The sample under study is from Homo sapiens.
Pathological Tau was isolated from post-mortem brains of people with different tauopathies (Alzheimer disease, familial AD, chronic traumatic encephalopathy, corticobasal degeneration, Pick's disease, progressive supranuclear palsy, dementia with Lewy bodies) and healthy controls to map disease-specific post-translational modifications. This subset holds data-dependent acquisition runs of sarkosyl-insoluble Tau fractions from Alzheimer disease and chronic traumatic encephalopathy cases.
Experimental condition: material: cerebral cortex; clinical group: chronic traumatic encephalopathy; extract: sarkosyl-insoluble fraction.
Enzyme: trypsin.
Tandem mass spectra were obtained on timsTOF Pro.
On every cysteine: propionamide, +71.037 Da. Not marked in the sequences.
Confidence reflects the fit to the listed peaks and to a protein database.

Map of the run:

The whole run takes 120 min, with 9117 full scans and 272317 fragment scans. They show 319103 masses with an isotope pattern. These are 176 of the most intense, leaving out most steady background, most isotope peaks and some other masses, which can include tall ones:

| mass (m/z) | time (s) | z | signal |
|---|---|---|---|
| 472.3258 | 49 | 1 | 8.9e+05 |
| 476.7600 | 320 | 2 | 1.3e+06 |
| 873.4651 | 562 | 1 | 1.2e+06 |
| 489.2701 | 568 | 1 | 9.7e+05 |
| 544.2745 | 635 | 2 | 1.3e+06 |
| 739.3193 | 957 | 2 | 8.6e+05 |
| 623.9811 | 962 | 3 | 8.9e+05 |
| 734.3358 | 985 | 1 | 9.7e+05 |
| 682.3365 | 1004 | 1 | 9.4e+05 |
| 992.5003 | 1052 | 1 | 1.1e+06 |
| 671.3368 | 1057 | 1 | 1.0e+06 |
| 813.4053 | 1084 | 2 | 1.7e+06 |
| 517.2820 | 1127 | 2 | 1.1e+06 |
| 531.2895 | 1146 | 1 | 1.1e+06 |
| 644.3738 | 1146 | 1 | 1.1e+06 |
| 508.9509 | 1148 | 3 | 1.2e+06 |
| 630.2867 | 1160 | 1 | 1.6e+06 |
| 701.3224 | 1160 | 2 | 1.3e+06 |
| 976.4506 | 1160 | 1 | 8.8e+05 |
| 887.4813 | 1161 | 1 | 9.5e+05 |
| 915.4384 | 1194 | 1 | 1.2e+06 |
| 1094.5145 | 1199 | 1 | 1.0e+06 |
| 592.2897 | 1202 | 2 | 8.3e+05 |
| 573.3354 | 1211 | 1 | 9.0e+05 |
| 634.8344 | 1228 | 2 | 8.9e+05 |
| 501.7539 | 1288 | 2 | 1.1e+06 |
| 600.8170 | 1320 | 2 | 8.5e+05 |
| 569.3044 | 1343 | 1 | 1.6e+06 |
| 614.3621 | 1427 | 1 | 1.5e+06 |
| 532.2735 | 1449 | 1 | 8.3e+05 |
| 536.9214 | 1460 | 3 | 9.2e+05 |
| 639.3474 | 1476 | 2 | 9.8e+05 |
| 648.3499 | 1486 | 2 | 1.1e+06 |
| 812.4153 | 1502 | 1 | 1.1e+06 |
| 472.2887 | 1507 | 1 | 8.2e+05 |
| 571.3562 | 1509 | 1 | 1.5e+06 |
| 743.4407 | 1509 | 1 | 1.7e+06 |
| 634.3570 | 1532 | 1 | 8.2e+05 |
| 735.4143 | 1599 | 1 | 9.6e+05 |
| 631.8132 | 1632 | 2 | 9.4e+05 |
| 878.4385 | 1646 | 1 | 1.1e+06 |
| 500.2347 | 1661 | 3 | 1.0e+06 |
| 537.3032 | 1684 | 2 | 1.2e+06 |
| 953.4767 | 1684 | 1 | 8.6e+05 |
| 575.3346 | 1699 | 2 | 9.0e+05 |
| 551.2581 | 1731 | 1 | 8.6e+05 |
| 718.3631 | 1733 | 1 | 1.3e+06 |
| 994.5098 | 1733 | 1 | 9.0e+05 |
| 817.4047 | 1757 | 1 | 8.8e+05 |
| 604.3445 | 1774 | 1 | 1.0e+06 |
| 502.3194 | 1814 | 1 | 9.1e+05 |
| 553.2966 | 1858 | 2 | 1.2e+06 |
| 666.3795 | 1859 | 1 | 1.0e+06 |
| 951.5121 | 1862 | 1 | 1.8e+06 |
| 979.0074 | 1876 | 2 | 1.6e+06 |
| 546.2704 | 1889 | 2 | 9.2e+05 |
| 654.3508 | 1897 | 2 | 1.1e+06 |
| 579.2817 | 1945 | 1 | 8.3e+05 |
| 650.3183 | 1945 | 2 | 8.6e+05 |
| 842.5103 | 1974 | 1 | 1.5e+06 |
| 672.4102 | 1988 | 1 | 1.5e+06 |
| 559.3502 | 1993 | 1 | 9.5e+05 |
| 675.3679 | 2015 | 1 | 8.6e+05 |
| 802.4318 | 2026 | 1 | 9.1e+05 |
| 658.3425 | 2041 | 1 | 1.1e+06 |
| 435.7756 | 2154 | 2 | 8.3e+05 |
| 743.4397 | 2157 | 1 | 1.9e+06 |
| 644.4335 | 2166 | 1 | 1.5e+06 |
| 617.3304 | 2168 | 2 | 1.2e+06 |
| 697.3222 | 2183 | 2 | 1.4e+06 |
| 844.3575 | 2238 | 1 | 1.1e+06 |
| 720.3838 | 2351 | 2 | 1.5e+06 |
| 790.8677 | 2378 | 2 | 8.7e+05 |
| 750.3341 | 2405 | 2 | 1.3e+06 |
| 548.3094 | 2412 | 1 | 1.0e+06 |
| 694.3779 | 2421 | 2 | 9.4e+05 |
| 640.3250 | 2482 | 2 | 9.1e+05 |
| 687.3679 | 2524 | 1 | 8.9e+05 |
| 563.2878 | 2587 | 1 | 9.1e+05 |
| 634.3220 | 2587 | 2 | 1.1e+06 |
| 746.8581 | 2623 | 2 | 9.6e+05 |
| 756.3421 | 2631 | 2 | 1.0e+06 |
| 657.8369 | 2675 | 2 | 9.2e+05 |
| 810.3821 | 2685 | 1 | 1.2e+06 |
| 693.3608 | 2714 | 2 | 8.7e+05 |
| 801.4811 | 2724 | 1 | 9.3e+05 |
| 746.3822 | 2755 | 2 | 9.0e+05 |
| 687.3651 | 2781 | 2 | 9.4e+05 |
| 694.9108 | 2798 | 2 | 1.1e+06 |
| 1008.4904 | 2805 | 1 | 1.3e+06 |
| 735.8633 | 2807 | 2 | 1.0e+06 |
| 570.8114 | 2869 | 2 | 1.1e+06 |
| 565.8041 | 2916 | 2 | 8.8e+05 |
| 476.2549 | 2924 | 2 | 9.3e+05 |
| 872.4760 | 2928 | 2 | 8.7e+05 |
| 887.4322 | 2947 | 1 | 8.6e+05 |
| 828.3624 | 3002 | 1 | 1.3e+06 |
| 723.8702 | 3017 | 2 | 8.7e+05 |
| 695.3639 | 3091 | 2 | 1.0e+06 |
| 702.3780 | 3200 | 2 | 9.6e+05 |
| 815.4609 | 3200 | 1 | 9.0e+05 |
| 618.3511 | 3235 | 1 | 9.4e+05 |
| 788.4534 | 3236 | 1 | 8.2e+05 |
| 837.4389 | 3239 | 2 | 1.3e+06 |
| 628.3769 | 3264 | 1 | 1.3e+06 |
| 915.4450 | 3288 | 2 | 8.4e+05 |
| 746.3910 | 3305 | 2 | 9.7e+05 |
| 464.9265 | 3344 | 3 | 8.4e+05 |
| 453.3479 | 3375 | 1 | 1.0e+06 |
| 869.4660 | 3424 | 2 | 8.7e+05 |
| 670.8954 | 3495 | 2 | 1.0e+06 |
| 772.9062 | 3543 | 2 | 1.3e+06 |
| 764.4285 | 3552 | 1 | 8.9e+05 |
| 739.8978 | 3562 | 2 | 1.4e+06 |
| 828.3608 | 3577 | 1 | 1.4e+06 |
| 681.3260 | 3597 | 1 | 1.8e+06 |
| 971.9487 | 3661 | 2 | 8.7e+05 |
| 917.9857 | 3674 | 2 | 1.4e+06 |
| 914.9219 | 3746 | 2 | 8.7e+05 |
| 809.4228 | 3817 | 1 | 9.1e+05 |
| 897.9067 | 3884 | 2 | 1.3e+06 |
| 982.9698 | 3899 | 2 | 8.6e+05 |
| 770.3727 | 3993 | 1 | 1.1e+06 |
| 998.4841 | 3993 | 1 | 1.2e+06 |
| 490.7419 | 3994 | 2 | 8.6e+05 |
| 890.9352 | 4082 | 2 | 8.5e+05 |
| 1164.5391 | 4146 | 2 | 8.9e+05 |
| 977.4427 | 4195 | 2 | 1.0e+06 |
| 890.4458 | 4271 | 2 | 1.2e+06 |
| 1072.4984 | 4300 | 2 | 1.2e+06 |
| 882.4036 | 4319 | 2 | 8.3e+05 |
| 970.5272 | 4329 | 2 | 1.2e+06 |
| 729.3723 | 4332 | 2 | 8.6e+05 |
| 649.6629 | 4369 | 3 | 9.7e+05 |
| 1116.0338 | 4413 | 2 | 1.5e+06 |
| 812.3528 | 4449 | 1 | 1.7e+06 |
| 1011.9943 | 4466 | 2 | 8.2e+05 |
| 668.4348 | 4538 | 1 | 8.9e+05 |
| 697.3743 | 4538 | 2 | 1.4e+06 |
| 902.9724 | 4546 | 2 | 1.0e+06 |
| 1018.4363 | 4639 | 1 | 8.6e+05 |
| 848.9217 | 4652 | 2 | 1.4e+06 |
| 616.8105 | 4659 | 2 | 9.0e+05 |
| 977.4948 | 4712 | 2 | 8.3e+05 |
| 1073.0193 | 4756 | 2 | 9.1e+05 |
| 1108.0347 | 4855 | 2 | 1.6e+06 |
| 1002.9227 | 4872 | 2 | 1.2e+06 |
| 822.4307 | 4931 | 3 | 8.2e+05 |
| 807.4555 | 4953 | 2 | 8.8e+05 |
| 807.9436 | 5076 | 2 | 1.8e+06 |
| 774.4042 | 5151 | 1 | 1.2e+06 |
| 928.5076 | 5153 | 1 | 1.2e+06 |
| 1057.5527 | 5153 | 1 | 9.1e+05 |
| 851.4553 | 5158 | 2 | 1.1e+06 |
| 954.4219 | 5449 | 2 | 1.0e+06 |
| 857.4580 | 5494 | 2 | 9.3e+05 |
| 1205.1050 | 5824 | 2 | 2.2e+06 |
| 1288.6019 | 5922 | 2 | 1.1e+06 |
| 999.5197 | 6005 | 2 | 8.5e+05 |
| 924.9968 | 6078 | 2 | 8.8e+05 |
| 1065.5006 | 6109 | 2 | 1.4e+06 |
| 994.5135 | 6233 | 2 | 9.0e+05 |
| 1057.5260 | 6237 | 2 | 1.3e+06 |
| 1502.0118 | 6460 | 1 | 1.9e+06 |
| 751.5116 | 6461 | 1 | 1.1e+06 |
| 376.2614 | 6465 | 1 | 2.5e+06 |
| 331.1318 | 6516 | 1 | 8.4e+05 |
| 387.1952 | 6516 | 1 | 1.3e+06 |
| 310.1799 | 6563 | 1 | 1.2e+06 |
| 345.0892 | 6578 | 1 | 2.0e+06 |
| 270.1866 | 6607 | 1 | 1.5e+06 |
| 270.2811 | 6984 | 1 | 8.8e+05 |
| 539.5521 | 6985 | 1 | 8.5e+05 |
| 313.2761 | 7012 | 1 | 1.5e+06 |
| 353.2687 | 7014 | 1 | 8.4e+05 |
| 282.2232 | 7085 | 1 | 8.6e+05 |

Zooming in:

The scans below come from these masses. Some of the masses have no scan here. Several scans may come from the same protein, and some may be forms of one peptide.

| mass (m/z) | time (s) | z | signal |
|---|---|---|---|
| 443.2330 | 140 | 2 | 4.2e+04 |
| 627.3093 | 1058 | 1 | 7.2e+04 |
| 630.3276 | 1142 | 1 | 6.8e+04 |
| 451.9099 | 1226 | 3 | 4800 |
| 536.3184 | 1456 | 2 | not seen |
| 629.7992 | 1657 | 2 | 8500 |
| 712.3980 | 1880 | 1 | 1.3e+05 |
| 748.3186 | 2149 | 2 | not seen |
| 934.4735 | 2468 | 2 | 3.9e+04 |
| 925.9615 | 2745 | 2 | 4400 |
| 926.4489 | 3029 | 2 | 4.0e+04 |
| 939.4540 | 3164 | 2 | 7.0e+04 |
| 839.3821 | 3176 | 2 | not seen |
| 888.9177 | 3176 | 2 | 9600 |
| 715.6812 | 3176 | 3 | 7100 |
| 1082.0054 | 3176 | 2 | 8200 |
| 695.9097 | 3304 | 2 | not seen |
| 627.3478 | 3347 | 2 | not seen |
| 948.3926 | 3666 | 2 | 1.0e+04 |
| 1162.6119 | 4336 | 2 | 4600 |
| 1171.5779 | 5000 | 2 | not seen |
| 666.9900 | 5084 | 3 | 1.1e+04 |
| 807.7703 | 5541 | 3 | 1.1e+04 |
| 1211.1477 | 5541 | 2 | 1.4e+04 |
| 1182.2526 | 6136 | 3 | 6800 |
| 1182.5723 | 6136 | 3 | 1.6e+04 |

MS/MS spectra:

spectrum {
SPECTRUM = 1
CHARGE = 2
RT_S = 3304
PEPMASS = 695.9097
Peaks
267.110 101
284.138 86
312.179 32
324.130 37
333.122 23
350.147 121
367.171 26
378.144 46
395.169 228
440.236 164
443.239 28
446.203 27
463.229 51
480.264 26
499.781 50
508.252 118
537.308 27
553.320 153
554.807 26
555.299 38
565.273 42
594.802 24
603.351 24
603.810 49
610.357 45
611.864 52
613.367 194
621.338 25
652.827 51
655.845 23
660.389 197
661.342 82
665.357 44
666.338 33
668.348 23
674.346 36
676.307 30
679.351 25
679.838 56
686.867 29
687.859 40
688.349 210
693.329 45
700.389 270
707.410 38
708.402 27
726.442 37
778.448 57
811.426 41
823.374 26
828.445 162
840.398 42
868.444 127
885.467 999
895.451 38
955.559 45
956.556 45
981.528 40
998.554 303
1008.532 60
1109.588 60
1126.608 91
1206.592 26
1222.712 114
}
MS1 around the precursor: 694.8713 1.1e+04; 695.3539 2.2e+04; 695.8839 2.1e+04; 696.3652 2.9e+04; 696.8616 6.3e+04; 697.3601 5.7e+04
Best candidate: APPGLTQIPQIQK
Match probability: 75%
Close rivals: nothing close
Fragment assignments:
y5	613.367
y6 +I	726.442
y8 +TQ	955.559
y11 +PGL	1222.712
y11^2+	611.864
y12^2+ +P	660.389
b6	537.308
b7 +Q	665.357
b8 +I	778.448
y11-17^2+	603.351
y8 iso1	956.556

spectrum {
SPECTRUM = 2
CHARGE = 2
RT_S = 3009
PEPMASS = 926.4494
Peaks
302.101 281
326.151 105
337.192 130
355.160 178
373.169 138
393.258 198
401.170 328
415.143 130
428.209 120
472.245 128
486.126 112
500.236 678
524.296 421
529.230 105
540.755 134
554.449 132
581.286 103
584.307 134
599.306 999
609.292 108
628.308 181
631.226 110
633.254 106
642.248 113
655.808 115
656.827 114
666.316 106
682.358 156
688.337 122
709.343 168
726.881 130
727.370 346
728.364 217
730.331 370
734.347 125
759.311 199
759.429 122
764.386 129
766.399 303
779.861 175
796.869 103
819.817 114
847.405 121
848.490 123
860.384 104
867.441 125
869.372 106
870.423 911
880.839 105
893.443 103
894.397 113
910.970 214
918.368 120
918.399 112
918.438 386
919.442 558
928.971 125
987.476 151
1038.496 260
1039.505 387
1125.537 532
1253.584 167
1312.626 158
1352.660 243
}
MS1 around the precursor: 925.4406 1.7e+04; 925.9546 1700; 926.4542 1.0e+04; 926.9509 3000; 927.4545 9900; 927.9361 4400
Best candidate: VN(deam)GEVVQSGNTNQMVFK
Match probability: 95%
Close rivals: nothing close
Fragment assignments:
y4	524.296
y6 +NQ	766.399
y7 +T	867.441
y9 +GN	1038.496
y10 +S	1125.537
y11 +Q	1253.584
y12 +V	1352.660
b4	401.170
b5 +V	500.236
b6 +V	599.306
b7 +Q	727.370
b6-18	581.286
b7-18	709.343
int. N(deam)GE	302.101

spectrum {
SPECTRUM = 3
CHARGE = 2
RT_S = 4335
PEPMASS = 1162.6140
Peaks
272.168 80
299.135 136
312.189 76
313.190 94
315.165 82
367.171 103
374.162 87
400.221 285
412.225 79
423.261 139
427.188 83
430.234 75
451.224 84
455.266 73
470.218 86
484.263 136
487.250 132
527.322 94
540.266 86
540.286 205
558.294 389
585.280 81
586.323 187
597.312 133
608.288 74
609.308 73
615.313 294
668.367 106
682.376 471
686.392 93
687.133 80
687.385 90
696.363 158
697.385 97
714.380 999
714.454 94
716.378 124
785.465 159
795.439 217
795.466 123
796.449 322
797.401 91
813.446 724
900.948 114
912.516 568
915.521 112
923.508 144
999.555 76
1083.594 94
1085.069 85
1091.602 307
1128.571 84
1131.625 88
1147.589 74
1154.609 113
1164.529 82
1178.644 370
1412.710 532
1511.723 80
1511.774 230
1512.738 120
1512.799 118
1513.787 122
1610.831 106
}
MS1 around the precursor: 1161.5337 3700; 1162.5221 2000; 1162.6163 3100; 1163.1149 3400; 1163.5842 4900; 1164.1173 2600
Best candidate: SALQSAGVVVSM(ox)SPAQLGTTIYK
Match probability: 99%
Close rivals: nothing close
Fragment assignments:
y3 +IYK	423.261
y6 +GTT	682.376
y7 +L	795.466
y8 +Q	923.508
y10 +PA	1091.602
y11 +S	1178.644
y13 +SM(ox)	1412.710
y14 +V	1511.774
y15 +V	1610.831
y21^2+	1083.594
b4	400.221
b5 +S	487.250
b6 +A	558.294
b7 +G	615.313
b8 +V	714.380
b9 +V	813.446
b10 +V	912.516
b11 +S	999.555
y15-17^2+	797.401
b5-17	470.218
b6-18	540.286
b8-18	696.363
b9-18	795.439
b12-18	1128.571
b16-17	1512.738
int. ALQ	313.190
int. SAGV	315.165

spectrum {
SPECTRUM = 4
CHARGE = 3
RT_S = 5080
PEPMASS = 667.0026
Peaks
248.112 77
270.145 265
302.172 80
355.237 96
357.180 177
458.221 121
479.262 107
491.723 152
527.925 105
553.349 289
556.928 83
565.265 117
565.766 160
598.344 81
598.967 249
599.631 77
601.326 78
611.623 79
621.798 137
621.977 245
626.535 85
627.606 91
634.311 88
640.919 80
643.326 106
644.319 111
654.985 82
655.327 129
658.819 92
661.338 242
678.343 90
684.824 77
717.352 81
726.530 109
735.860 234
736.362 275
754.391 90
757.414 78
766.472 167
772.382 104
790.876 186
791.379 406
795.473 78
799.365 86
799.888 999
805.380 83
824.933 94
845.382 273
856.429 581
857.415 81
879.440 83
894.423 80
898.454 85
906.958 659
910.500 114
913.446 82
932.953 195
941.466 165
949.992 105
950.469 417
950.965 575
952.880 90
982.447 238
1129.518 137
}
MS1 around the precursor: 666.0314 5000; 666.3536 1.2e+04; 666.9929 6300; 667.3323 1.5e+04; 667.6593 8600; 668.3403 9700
Best candidate: VSTLQDLLFHSDCVTLH
Match probability: 99%
Close rivals: nothing close
Fragment assignments:
y5	643.326
y7 +SD	845.382
y8 +H	982.447
y8^2+	491.723
y9 +F	1129.518
y9^2+	565.265
y10^2+ +L	621.798
y11^2+ +L	678.343
y12^2+ +D	735.860
y13^2+ +Q	799.888
y14^2+ +L	856.429
y15^2+ +T	906.958
y16^2+ +S	950.469
b6	644.319
b7 +L	757.414
y13-18^2+	790.876
y13-17^2+	791.379
y15-17^2+	898.454
y16-18^2+	941.466
b3-18	270.145
b15-17^2+	857.415
p-17^3+	661.338
int. STL	302.172
int. LQD	357.180
y9^2+ iso1	565.766
y12^2+ iso1	736.362
y16^2+ iso1	950.965

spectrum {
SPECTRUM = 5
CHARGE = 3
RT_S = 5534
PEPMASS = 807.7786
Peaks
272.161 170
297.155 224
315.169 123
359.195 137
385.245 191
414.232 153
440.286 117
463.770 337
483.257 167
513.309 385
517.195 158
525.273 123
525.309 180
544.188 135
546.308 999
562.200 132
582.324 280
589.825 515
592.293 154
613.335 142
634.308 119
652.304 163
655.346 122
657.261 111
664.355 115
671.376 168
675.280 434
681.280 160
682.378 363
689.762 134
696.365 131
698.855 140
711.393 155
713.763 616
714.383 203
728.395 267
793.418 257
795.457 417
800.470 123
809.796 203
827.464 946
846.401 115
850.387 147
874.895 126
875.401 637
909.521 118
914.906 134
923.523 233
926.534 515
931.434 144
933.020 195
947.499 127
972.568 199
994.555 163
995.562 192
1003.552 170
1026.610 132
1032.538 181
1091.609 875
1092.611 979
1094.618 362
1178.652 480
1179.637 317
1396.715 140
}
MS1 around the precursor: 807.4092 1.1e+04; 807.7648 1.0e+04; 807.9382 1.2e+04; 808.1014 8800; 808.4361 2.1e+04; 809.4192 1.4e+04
Compared with scan 3, the neutral mass is about 97.10 Da heavier. Shared peaks include scan 3's y6, y7, y8, y10 and y11.
Best candidate: ISALQSAGVVVSMSPAQLGTTIYK
Match probability: 99%
Close rivals: nothing close
Fragment assignments:
y6	682.378
y7 +L	795.457
y8 +Q	923.523
y9 +A	994.555
y10 +P	1091.609
y10^2+	546.308
y11 +S	1178.652
y11^2+	589.825
y12^2+ +M	655.346
y13 +S	1396.715
y13^2+	698.855
b3 +ISA	272.161
b4 +L	385.245
b5 +Q	513.309
b7 +SA	671.376
b8 +G	728.395
b9 +V	827.464
b10 +V	926.534
b6-18	582.324
b12-18	1094.618
int. PAQ	297.155
int. SAGV	315.169
y9 iso1	995.562
y10 iso1	1092.611

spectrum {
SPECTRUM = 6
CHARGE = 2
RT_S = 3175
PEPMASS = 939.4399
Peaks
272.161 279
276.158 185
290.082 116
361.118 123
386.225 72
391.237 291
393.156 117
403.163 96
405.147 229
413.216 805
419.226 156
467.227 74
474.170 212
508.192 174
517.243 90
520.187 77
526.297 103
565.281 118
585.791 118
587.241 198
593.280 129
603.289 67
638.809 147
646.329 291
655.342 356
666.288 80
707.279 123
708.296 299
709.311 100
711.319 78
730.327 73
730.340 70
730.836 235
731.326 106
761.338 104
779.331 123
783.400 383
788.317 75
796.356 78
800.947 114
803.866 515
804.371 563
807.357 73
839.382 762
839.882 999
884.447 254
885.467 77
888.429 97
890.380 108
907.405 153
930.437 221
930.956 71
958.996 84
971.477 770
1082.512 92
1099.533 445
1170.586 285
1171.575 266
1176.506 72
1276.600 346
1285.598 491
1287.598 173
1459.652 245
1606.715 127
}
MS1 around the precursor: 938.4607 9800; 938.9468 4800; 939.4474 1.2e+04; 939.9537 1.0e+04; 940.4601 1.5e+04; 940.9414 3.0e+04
Best candidate: TVAFCDAQSTQEIHEK
Match probability: 99%
Close rivals: nothing close
Fragment assignments:
y2 +EK	276.158
y3 +H	413.216
y4 +I	526.297
y5 +E	655.342
y6 +Q	783.400
y7 +T	884.447
y8 +S	971.477
y9 +Q	1099.533
y10 +A	1170.586
y10^2+	585.791
y11 +D	1285.598
y12 +C	1459.652
y12^2+	730.327
y13 +F	1606.715
y13^2+	803.866
y14^2+ +A	839.382
b3 +TVA	272.161
b4 +F	419.226
b5 +C	593.280
b6 +D	708.296
b7 +A	779.331
b8 +Q	907.405
y9-17	1082.512
b7-18	761.338
b8-17	890.380
a4	391.237
a5	565.281
p-18^2+	930.437
int. CD	290.082
int. CDA	361.118
int. AFC	393.156
y13^2+ iso1	804.371
y14^2+ iso1	839.882

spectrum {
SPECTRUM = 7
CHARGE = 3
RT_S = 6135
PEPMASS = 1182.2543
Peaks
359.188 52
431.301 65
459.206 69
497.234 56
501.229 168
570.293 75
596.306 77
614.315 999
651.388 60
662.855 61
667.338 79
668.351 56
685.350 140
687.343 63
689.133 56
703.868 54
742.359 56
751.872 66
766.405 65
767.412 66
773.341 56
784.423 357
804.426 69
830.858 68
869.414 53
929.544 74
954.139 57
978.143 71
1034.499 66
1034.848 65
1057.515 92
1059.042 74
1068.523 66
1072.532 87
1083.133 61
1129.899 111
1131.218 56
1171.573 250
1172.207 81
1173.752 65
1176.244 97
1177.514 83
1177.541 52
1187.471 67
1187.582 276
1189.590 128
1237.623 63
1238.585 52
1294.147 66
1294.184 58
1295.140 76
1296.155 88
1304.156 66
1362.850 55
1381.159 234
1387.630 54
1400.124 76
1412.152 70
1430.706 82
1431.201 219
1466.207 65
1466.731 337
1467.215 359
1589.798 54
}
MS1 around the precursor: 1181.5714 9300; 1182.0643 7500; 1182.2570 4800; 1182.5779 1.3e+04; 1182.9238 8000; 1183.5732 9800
Best candidate: SAGDLGIAVCNVPAASVEETADSTLCHILNLYR
Match probability: 60%
Close rivals: nothing close
Fragment assignments:
y13	1589.798
y21^2+	1187.582
y23^2+ +NV	1294.147
y24^2+ +C	1381.159
y25^2+ +V	1430.706
y26^2+ +A	1466.207
b6	501.229
b7 +I	614.315
b8 +A	685.350
b9 +V	784.423
b12 +CNV	1171.573
b7-18	596.306
b8-18	667.338
b9-18	766.405
p-18^3+	1176.244
int. VEET	459.206
y25^2+ iso1	1431.201

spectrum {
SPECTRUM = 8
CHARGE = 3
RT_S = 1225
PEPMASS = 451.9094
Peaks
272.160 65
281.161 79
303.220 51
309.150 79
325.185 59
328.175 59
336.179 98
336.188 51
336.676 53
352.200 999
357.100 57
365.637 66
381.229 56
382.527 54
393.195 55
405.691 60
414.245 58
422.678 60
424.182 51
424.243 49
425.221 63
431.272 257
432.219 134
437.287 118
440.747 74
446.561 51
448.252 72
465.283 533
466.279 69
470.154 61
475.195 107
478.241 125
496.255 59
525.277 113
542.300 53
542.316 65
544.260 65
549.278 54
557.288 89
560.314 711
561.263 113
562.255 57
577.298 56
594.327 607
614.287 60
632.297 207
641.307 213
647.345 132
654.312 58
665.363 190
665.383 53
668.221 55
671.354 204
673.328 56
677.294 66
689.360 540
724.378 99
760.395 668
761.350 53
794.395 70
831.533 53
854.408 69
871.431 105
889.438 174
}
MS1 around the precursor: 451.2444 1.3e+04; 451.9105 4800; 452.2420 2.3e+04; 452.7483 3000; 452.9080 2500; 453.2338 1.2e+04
Best candidate: unidentified

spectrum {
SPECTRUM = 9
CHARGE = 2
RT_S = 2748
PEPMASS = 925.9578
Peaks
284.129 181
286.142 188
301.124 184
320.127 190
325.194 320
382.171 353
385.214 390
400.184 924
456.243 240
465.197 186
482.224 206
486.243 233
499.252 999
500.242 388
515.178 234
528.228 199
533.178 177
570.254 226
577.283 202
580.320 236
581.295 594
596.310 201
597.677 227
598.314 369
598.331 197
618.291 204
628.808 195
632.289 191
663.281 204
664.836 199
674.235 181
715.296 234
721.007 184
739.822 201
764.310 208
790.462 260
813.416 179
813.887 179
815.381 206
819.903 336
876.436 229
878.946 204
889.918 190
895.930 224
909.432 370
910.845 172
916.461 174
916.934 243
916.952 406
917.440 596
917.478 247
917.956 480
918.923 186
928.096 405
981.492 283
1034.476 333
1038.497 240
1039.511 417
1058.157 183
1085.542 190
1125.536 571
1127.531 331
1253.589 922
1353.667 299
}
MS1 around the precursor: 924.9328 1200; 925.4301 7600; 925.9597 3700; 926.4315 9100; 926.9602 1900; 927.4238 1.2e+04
Against scan 2, the neutral mass is about 0.98 Da lighter. The peaks in common include scan 2's y9, y10 and y11. Shifted by that mass: scan 2's b4 to 400.184, b5 to 499.252, b6 to 598.314.
Best candidate: VNGEVVQSGNTNQMVFK
Match probability: 99%
Close rivals: nothing close
Fragment assignments:
y8	981.492
y9 +G	1038.497
y10 +S	1125.536
y11 +Q	1253.589
y16^2+	876.436
b4	400.184
b5 +V	499.252
b6 +V	598.314
b8 +QS	813.416
b11 +GNT	1085.542
y11-18^2+	618.291
b4-18	382.171
b5-17	482.224
b6-18	580.320
b6-17	581.295
p-18^2+	916.952
p-17^2+	917.440
int. GEV	286.142
int. EVVQ	456.243

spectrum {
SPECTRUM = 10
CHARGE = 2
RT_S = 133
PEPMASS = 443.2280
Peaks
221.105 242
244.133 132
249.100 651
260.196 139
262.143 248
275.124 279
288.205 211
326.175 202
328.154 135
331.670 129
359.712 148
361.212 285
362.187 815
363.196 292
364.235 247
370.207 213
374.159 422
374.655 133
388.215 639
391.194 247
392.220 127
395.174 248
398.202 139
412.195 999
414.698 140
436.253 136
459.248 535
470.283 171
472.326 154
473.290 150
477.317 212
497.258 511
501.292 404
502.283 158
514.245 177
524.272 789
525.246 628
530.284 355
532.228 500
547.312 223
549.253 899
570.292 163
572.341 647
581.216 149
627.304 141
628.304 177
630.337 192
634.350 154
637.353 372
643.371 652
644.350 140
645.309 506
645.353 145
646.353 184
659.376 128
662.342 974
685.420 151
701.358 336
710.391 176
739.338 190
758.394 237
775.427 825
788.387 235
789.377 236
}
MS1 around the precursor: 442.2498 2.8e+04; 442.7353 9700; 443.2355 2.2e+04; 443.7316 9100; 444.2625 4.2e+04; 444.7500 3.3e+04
Best candidate: (pyro)-QHLYVDK
Match probability: 98%
Close rivals: nothing close
Fragment assignments:
y2 +DK	262.143
y3 +V	361.212
y4 +Y	524.272
y5 +L	637.353
b2 +(pyro)-QH	249.100
b3 +L	362.187
b4 +Y	525.246
b6 +VD	739.338
y2-18	244.133
a2	221.105

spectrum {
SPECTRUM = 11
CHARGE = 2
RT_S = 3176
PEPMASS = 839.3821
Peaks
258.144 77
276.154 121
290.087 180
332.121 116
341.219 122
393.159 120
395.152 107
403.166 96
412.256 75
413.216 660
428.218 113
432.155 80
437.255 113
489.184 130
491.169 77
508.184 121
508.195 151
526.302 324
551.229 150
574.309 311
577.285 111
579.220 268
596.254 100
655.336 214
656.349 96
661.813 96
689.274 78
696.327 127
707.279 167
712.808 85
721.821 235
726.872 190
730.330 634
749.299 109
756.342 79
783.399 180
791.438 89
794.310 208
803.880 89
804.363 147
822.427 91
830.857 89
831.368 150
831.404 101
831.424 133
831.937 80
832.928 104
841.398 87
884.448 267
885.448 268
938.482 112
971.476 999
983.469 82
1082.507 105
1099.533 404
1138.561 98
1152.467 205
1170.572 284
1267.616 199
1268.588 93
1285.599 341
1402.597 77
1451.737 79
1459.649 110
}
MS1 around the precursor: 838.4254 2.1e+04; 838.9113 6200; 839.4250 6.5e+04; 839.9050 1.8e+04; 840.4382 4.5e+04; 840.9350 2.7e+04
Against scan 6, the neutral mass is about 200.12 Da lighter. Shared peaks include scan 6's y6, y7, y8, y9, y10, y11, y12 and y12^2+. Shifted by that mass: that scan's b5 to 393.159 (b3 here), b6 to 508.184 (b4 here), b7 to 579.220 (b5 here), b8 to 707.279 (b6 here).
Best candidate: AFCDAQSTQEIHEK
Match probability: 99%
Close rivals: nothing close
Fragment assignments:
y2 +EK	276.154
y3 +H	413.216
y4 +I	526.302
y5 +E	655.336
y6 +Q	783.399
y7 +T	884.448
y8 +S	971.476
y9 +Q	1099.533
y10 +A	1170.572
y11 +D	1285.599
y12 +C	1459.649
y12^2+	730.330
b3 +AFC	393.159
b4 +D	508.184
b5 +A	579.220
b6 +Q	707.279
b7 +S	794.310
b10 +TQE	1152.467
b12 +IH	1402.597
y2-18	258.144
y9-17	1082.507
y10-17^2+	577.285
y11-17	1268.588
y12-17^2+	721.821
b6-18	689.274
a5	551.229
p-17^2+	830.857
y7 iso1	885.448

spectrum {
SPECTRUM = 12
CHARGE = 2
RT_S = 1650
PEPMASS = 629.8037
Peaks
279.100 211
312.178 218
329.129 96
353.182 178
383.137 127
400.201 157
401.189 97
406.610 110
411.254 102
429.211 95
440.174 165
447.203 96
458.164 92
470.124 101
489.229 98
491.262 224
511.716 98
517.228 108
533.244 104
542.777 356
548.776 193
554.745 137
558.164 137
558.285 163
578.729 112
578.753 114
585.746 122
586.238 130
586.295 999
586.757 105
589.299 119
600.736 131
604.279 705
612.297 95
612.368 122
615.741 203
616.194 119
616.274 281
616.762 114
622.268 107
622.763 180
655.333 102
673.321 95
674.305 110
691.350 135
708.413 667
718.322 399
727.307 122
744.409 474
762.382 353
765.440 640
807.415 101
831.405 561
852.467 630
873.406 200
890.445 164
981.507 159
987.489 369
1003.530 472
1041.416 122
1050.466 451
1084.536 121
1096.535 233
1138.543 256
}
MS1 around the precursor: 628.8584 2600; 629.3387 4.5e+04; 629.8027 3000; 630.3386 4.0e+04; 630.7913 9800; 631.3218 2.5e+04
Best candidate: CPGVINPGECK
Match probability: 99%
Close rivals: nothing close
Fragment assignments:
y5	604.279
y6 +N	718.322
y7 +I	831.405
y9 +GV	987.489
y10 +P	1084.536
y10^2+	542.777
b3 +CPG	329.129
b6 +VIN	655.333

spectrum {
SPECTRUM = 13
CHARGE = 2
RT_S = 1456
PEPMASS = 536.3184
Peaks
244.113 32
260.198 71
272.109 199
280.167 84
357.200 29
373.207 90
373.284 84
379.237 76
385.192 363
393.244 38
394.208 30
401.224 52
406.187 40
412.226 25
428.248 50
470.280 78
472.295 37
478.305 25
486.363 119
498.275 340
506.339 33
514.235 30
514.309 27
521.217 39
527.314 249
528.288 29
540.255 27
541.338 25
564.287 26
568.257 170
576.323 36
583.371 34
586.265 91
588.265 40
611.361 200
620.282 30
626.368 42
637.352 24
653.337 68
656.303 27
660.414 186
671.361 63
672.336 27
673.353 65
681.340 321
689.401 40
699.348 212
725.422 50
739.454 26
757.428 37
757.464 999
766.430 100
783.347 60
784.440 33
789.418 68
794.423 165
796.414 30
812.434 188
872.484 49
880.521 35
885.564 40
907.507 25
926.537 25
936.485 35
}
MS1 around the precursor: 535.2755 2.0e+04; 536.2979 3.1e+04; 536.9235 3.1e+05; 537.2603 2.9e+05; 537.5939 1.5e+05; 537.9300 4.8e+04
Best candidate: EGKPCIIIK
Match probability: 99%
Close rivals: nothing close
Fragment assignments:
y2 +IK	260.198
y3 +I	373.284
y4 +I	486.363
y5 +C	660.414
y6 +P	757.464
y6^2+	379.237
y7 +K	885.564
b4	412.226
b5 +C	586.265
b6 +I	699.348
b7 +I	812.434
b4-18	394.208
b5-18	568.257
b6-18	681.340
b7-18	794.423
b8-18	907.507
a6	671.361
a7	784.440
p-18^2+	527.314
int. PC-28	244.113
int. PC	272.109
int. PCI	385.192
int. CII	401.224
int. PCII	498.275
int. CIII	514.309
int. PCIII	611.361
Looks chimeric with: HFVGM(ox)LPEK (2+), giving y3 373.207, b5 588.265, y7 789.418, y8 936.485

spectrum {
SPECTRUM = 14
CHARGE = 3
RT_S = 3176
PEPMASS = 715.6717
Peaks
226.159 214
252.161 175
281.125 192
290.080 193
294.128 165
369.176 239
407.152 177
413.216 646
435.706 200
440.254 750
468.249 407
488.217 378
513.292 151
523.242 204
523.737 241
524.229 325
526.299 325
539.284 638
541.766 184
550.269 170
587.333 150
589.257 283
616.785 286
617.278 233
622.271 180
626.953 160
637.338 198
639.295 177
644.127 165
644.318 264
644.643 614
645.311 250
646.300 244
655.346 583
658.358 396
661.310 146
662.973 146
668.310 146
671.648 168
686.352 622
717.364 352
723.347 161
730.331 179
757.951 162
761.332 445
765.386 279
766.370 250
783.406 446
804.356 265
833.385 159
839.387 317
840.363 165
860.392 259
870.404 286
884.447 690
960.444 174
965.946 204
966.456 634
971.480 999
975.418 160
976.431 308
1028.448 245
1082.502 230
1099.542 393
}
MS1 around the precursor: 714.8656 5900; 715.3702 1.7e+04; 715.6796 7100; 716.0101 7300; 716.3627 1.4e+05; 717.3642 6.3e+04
Compared with scan 6, the neutral mass is about 267.13 Da heavier. Recurring here: that scan's y4, y5, y6, y7, y8, y9, y12^2+ and y14^2+. Shifted by that mass: scan 6's b3 to 539.284 (b6 here), b4 to 686.352 (b7 here), b5 to 860.392 (b8 here), b6 to 975.418 (b9 here).
Best candidate: DVAT(-h2o)VAFCDAQSTQEIHEK
Match probability: 70%
Close rivals: D(-h2o)VATVAFCDAQSTQEIHEK (confidence 15%)
Localization is not certain.
Fragment assignments, taking the likeliest candidate:
y3 +HEK	413.216
y4 +I	526.299
y5 +E	655.346
y6 +Q	783.406
y7 +T	884.447
y8 +S	971.480
y9 +Q	1099.542
y9^2+	550.269
y12^2+ +CDA	730.331
y14^2+ +AF	839.387
y17^2+ +AT(-h2o)V	965.946
b4	369.176
b5 +V	468.249
b6 +A	539.284
b7 +F	686.352
b8 +C	860.392
b9 +D	975.418
y5-18	637.338
y6-18	765.386
y6-17	766.370
y9-17	1082.502
y9-17^2+	541.766
b10-18	1028.448
a5	440.254
a7	658.358
int. CD	290.080

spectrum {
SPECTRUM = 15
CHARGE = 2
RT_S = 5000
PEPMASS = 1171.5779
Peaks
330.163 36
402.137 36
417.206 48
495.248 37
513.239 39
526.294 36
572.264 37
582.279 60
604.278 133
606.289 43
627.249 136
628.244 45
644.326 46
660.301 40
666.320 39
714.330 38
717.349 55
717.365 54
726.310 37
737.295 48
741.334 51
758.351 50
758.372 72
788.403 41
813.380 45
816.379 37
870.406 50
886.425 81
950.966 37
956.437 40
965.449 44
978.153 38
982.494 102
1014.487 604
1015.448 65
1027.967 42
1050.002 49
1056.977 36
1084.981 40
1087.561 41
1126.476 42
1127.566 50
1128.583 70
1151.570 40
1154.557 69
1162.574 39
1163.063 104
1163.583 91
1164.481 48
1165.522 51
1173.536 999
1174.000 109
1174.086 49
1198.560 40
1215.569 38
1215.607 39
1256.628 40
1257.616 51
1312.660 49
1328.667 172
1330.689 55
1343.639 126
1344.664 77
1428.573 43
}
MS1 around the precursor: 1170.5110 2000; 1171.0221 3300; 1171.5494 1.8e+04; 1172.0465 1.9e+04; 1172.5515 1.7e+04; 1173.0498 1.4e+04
Best candidate: TLDLSNNQLSEIPAELADCPK
Match probability: 99%
Close rivals: nothing close
Fragment assignments:
y5	604.278
y6 +L	717.365
y9 +PAE	1014.487
y10 +I	1127.566
y11 +E	1256.628
y12 +S	1343.639
b3 +TLD	330.163
b6 +LSN	644.326
b7 +N	758.372
b8 +Q	886.425
b11 +LSE	1215.569
b12 +I	1328.667
b7-17	741.334
b9-17	982.494
b11-17	1198.560
p-18^2+	1162.574
p-17^2+	1163.063

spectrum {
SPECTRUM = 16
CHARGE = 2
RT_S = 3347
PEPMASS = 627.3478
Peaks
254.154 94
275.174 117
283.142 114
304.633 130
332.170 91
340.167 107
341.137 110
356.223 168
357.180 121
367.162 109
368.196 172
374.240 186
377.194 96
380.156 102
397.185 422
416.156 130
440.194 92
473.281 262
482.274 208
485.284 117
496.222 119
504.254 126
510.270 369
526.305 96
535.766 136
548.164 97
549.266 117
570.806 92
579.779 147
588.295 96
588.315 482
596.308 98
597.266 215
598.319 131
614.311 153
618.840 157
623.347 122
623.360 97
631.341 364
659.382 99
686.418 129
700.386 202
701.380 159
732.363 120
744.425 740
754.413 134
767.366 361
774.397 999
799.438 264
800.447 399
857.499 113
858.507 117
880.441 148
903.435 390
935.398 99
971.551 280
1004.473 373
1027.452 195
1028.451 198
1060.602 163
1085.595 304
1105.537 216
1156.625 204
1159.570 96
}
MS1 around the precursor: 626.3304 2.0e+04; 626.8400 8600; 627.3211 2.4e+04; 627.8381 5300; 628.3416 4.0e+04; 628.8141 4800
Best candidate: PANNIIQEVQK
Match probability: 99%
Close rivals: nothing close
Fragment assignments:
y2 +QK	275.174
y3 +V	374.240
y5 +QE	631.341
y6 +I	744.425
y7 +I	857.499
y8 +N	971.551
y9 +N	1085.595
y10 +A	1156.625
b3 +PAN	283.142
b4 +N	397.185
b5 +I	510.270
b6 +I	623.347
b8 +QE	880.441
y5-17	614.311
b4-17	380.156
a5	482.274
p-17^2+	618.840
int. QEV	357.180
y7 iso1	858.507

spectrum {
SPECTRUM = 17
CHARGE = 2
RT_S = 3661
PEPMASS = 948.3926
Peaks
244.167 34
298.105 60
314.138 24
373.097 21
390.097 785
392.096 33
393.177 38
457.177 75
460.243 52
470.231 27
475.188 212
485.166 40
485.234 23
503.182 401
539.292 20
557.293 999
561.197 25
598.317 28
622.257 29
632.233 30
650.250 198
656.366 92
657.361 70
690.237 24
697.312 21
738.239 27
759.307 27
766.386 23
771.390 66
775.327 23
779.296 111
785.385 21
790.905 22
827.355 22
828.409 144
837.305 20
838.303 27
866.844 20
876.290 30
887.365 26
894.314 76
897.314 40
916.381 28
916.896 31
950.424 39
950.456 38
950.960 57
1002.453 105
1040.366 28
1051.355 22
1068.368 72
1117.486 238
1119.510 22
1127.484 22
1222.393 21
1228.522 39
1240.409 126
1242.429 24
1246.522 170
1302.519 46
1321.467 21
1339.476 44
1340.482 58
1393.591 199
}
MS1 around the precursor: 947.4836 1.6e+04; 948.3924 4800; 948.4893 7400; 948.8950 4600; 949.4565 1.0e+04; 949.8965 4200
Best candidate: (fo)-DDMIFEDCGDVPSEPK
Match probability: 85%
Close rivals: nothing close
Fragment assignments:
y2 +PK	244.167
y4 +SE	460.243
y5 +P	557.293
y6 +V	656.366
y7 +D	771.390
y8 +G	828.409
y9 +C	1002.453
y10 +D	1117.486
y11 +E	1246.522
y12 +F	1393.591
y12^2+	697.312
b3 +(fo)-DDM	390.097
b4 +I	503.182
b5 +F	650.250
b6 +E	779.296
b7 +D	894.314
b8 +C	1068.368
b10 +GD	1240.409
b11 +V	1339.476
y5-18	539.292
y11-18	1228.522
b4-18	485.166
b5-18	632.233
b10-18	1222.393
b11-18	1321.467
a4	475.188
a5	622.257
a8	1040.366
b11 iso1	1340.482

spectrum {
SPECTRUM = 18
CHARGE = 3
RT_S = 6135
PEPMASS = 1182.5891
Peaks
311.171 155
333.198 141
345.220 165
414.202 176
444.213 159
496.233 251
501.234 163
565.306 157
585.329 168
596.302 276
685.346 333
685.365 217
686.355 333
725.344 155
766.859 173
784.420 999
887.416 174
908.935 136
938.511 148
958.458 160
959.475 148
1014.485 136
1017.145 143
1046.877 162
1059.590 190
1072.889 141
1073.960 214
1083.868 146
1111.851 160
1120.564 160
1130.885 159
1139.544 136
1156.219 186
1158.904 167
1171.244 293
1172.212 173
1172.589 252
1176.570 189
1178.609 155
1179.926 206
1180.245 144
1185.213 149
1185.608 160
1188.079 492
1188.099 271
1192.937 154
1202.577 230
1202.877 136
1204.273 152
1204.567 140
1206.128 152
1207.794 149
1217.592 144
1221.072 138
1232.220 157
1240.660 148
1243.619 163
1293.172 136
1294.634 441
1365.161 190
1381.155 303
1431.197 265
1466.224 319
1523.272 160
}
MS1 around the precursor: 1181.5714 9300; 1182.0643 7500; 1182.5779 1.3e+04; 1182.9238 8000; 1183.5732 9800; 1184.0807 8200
Best candidate: no reliable match

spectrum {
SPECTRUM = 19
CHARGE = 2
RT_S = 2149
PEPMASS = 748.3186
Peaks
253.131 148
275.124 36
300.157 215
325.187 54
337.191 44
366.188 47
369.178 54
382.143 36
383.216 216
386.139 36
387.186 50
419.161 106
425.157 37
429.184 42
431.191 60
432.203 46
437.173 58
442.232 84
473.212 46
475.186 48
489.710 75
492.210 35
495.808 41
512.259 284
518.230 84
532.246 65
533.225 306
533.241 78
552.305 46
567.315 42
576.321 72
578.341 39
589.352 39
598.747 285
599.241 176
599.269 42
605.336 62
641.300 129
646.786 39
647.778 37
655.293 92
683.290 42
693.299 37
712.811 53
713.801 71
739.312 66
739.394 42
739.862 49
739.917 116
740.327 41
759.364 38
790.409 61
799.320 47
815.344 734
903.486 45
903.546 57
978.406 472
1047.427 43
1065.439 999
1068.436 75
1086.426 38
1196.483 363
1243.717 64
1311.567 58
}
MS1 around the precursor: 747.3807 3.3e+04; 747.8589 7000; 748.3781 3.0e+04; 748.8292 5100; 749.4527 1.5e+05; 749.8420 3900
Best candidate: ADLMSYCEEHAR
Match probability: 99%
Close rivals: nothing close
Fragment assignments:
y3 +HAR	383.216
y4 +E	512.259
y5 +E	641.300
y6 +C	815.344
y7 +Y	978.406
y7^2+	489.710
y8 +S	1065.439
y8^2+	533.225
y9 +M	1196.483
y9^2+	598.747
y10^2+ +L	655.293
y11^2+ +D	712.811
b3 +ADL	300.157
b4 +M	431.191
b5 +S	518.230
y3-17	366.188
y8-18	1047.427
y10-17^2+	646.786
p-18^2+	739.312
int. MSY	382.143

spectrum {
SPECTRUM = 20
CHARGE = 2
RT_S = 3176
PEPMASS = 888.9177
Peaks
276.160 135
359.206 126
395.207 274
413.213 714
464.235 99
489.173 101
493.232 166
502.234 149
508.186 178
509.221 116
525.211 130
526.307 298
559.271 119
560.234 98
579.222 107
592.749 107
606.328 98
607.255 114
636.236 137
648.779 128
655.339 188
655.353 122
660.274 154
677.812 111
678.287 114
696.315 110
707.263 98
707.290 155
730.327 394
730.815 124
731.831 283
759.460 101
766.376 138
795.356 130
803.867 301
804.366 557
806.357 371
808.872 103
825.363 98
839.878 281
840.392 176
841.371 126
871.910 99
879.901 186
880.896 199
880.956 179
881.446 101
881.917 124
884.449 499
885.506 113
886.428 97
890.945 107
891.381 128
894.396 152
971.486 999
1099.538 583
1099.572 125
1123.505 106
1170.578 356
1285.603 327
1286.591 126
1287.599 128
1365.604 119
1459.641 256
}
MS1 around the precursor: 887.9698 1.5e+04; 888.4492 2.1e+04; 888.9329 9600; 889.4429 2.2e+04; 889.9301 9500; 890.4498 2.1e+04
Relative to scan 11, this peptide measures about 99.07 Da heavier. Recurring here: scan 11's y5, y7, y8, y9, y10, y11, y12 and y12^2+. Moved by the same mass: that scan's b4 to 607.255 (b5 here), b5 to 678.287 (b6 here), b6 to 806.357 (b7 here).
Best candidate: VAFCDAQSTQEIHEK
Match probability: 99%
Close rivals: nothing close
Fragment assignments:
y2 +EK	276.160
y3 +H	413.213
y4 +I	526.307
y5 +E	655.339
y7 +TQ	884.449
y8 +S	971.486
y9 +Q	1099.538
y10 +A	1170.578
y11 +D	1285.603
y12 +C	1459.641
y12^2+	730.327
y13^2+ +F	803.867
b5	607.255
b6 +A	678.287
b7 +Q	806.357
y3-18	395.207
y6-17	766.376
y13-17^2+	795.356
b6-18	660.274
p-18^2+	879.901
int. CDAQ	489.173
int. AFCD	508.186
y13^2+ iso1	804.366

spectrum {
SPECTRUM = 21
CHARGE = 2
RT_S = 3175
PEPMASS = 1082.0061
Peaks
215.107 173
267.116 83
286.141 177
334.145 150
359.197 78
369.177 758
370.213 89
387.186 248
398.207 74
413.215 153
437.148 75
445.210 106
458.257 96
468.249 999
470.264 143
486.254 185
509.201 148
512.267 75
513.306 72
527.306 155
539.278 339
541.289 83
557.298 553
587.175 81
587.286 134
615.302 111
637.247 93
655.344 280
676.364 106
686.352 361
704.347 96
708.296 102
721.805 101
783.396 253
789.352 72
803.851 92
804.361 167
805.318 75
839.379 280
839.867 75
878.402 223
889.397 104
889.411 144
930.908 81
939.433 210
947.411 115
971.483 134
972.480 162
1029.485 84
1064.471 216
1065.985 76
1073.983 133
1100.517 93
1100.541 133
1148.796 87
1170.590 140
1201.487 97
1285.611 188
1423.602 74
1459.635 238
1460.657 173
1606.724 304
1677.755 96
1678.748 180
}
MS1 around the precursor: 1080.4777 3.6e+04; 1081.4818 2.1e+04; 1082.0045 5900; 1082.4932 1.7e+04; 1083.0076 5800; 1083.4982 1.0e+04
Compared with scan 6, this peptide measures about 285.13 Da heavier. The peaks in common include scan 6's y6, y8, y10, y11, y12, y13, y13^2+ and y14^2+. Shifted by that mass: scan 6's b3 to 557.298 (b6 here), b5 to 878.402 (b8 here), b7 to 1064.471 (b10 here).
Best candidate: DVATVAFCDAQSTQEIHEK
Match probability: 99%
Close rivals: nothing close
Fragment assignments:
y3 +HEK	413.215
y5 +EI	655.344
y6 +Q	783.396
y8 +ST	971.483
y10 +AQ	1170.590
y11 +D	1285.611
y12 +C	1459.635
y13 +F	1606.724
y13^2+	803.851
y14 +A	1677.755
y14^2+	839.379
y16^2+ +TV	939.433
b3 +DVA	286.141
b4 +T	387.186
b5 +V	486.254
b6 +A	557.298
b8 +FC	878.402
b10 +DA	1064.471
y12-17^2+	721.805
y16-17^2+	930.908
b4-18	369.177
b5-18	468.249
b6-18	539.278
b7-18	686.352
a5	458.257
int. FCD	437.148
y8 iso1	972.480
y14 iso1	1678.748

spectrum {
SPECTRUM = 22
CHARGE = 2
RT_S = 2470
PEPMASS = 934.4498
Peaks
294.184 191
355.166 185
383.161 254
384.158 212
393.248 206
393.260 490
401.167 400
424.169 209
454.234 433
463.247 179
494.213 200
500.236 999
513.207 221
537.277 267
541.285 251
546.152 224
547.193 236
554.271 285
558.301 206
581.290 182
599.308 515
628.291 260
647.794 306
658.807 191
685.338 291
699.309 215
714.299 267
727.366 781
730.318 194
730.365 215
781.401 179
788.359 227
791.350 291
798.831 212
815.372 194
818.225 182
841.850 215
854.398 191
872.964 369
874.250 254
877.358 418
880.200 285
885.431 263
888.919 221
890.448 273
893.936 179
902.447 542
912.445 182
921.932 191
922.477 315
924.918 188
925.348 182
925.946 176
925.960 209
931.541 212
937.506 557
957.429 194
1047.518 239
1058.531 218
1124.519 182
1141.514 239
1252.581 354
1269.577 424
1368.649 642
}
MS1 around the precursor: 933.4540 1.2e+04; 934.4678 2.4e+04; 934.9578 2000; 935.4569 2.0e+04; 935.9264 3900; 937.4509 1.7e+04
Relative to scan 2, this peptide measures about 16.00 Da heavier. Shared peaks include scan 2's b4, b5, b6 and b7. Moved by the same mass: that scan's y10 to 1141.514, y11 to 1269.577, y12 to 1368.649.
Best candidate: VN(deam)GEVVQSGNTNQM(ox)VFK
Match probability: 75%
Close rivals: nothing close
Fragment assignments:
y2 +FK	294.184
y3 +V	393.248
y10	1141.514
y11 +Q	1269.577
y12 +V	1368.649
b4	401.167
b5 +V	500.236
b6 +V	599.308
b7 +Q	727.366
y10-17	1124.519
y11-17	1252.581
b4-18	383.161
b6-18	581.290
b9-17	854.398
p-64^2+	902.447
p-17^2+	925.946

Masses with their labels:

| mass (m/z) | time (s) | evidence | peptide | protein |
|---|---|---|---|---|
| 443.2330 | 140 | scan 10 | (pyro)-QHLYVDK | SUCLG1 |
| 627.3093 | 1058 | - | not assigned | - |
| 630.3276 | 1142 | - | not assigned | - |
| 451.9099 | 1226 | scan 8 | not assigned | - |
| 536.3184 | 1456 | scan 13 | EGKPCIIIK | ATP1B1 |
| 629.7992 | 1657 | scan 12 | CPGVINPGECK | SUCLG1 |
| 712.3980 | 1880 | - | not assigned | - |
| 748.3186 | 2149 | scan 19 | ADLMSYCEEHAR | GNG12 |
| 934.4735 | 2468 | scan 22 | VN(deam)GEVVQSGNTNQM(ox)VFK (uncertain) | FAHD2A, if the peptide is right |
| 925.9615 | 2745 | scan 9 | VNGEVVQSGNTNQMVFK | FAHD2A |
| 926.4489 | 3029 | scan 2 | VN(deam)GEVVQSGNTNQMVFK | FAHD2A |
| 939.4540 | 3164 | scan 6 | TVAFCDAQSTQEIHEK | CTBP1 (or a close relative) |
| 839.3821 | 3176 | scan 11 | AFCDAQSTQEIHEK | CTBP1 (or a close relative) |
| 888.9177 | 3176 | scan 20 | VAFCDAQSTQEIHEK | CTBP1 (or a close relative) |
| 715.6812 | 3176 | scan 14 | DVAT(-h2o)VAFCDAQSTQEIHEK (site uncertain) | CTBP1 |
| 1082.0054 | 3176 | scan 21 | DVATVAFCDAQSTQEIHEK | CTBP1 |
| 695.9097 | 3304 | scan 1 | APPGLTQIPQIQK (uncertain) | ATP1B1, if the peptide is right |
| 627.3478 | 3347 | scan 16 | PANNIIQEVQK | ABCA5 |
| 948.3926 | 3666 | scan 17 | (fo)-DDMIFEDCGDVPSEPK | ATP1B1 |
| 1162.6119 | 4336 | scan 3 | SALQSAGVVVSM(ox)SPAQLGTTIYK | SUCLG1 |
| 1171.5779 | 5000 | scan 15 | TLDLSNNQLSEIPAELADCPK | LRRC47 |
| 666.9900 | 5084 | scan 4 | VSTLQDLLFHSDCVTLH | CTBP1 |
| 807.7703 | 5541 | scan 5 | ISALQSAGVVVSMSPAQLGTTIYK | SUCLG1 |
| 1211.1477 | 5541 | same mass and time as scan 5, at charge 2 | ISALQSAGVVVSMSPAQLGTTIYK | SUCLG1 |
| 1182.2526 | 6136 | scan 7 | SAGDLGIAVCNVPAASVEETADSTLCHILNLYR (uncertain) | CTBP1, if the peptide is right |
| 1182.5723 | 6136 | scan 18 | not assigned | - |

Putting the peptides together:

- Scans 3, 5, 10 and 12: 4 peptides of Succinate--CoA ligase [ADP/GDP-forming] subunit alpha, mitochondrial (SUCLG1, P53597). These scans cover residues 48-54, 172-182 and 315-338 of its 346 residues.
- Scans 4, 6, 11, 14, 20 and 21: 5 peptides of C-terminal-binding protein 1 (CTBP1, Q13363). These scans cover residues 47-65 and 220-236 of its 440 residues. 3 of the peptides could also come from a close relative. Scan 7 may belong here too.
- Scans 13 and 17: 2 peptides of Sodium/potassium-transporting ATPase subunit beta-1 (ATP1B1, P05026). These scans cover residues 119-134 and 171-179 of its 303 residues. Scan 1 may belong here too.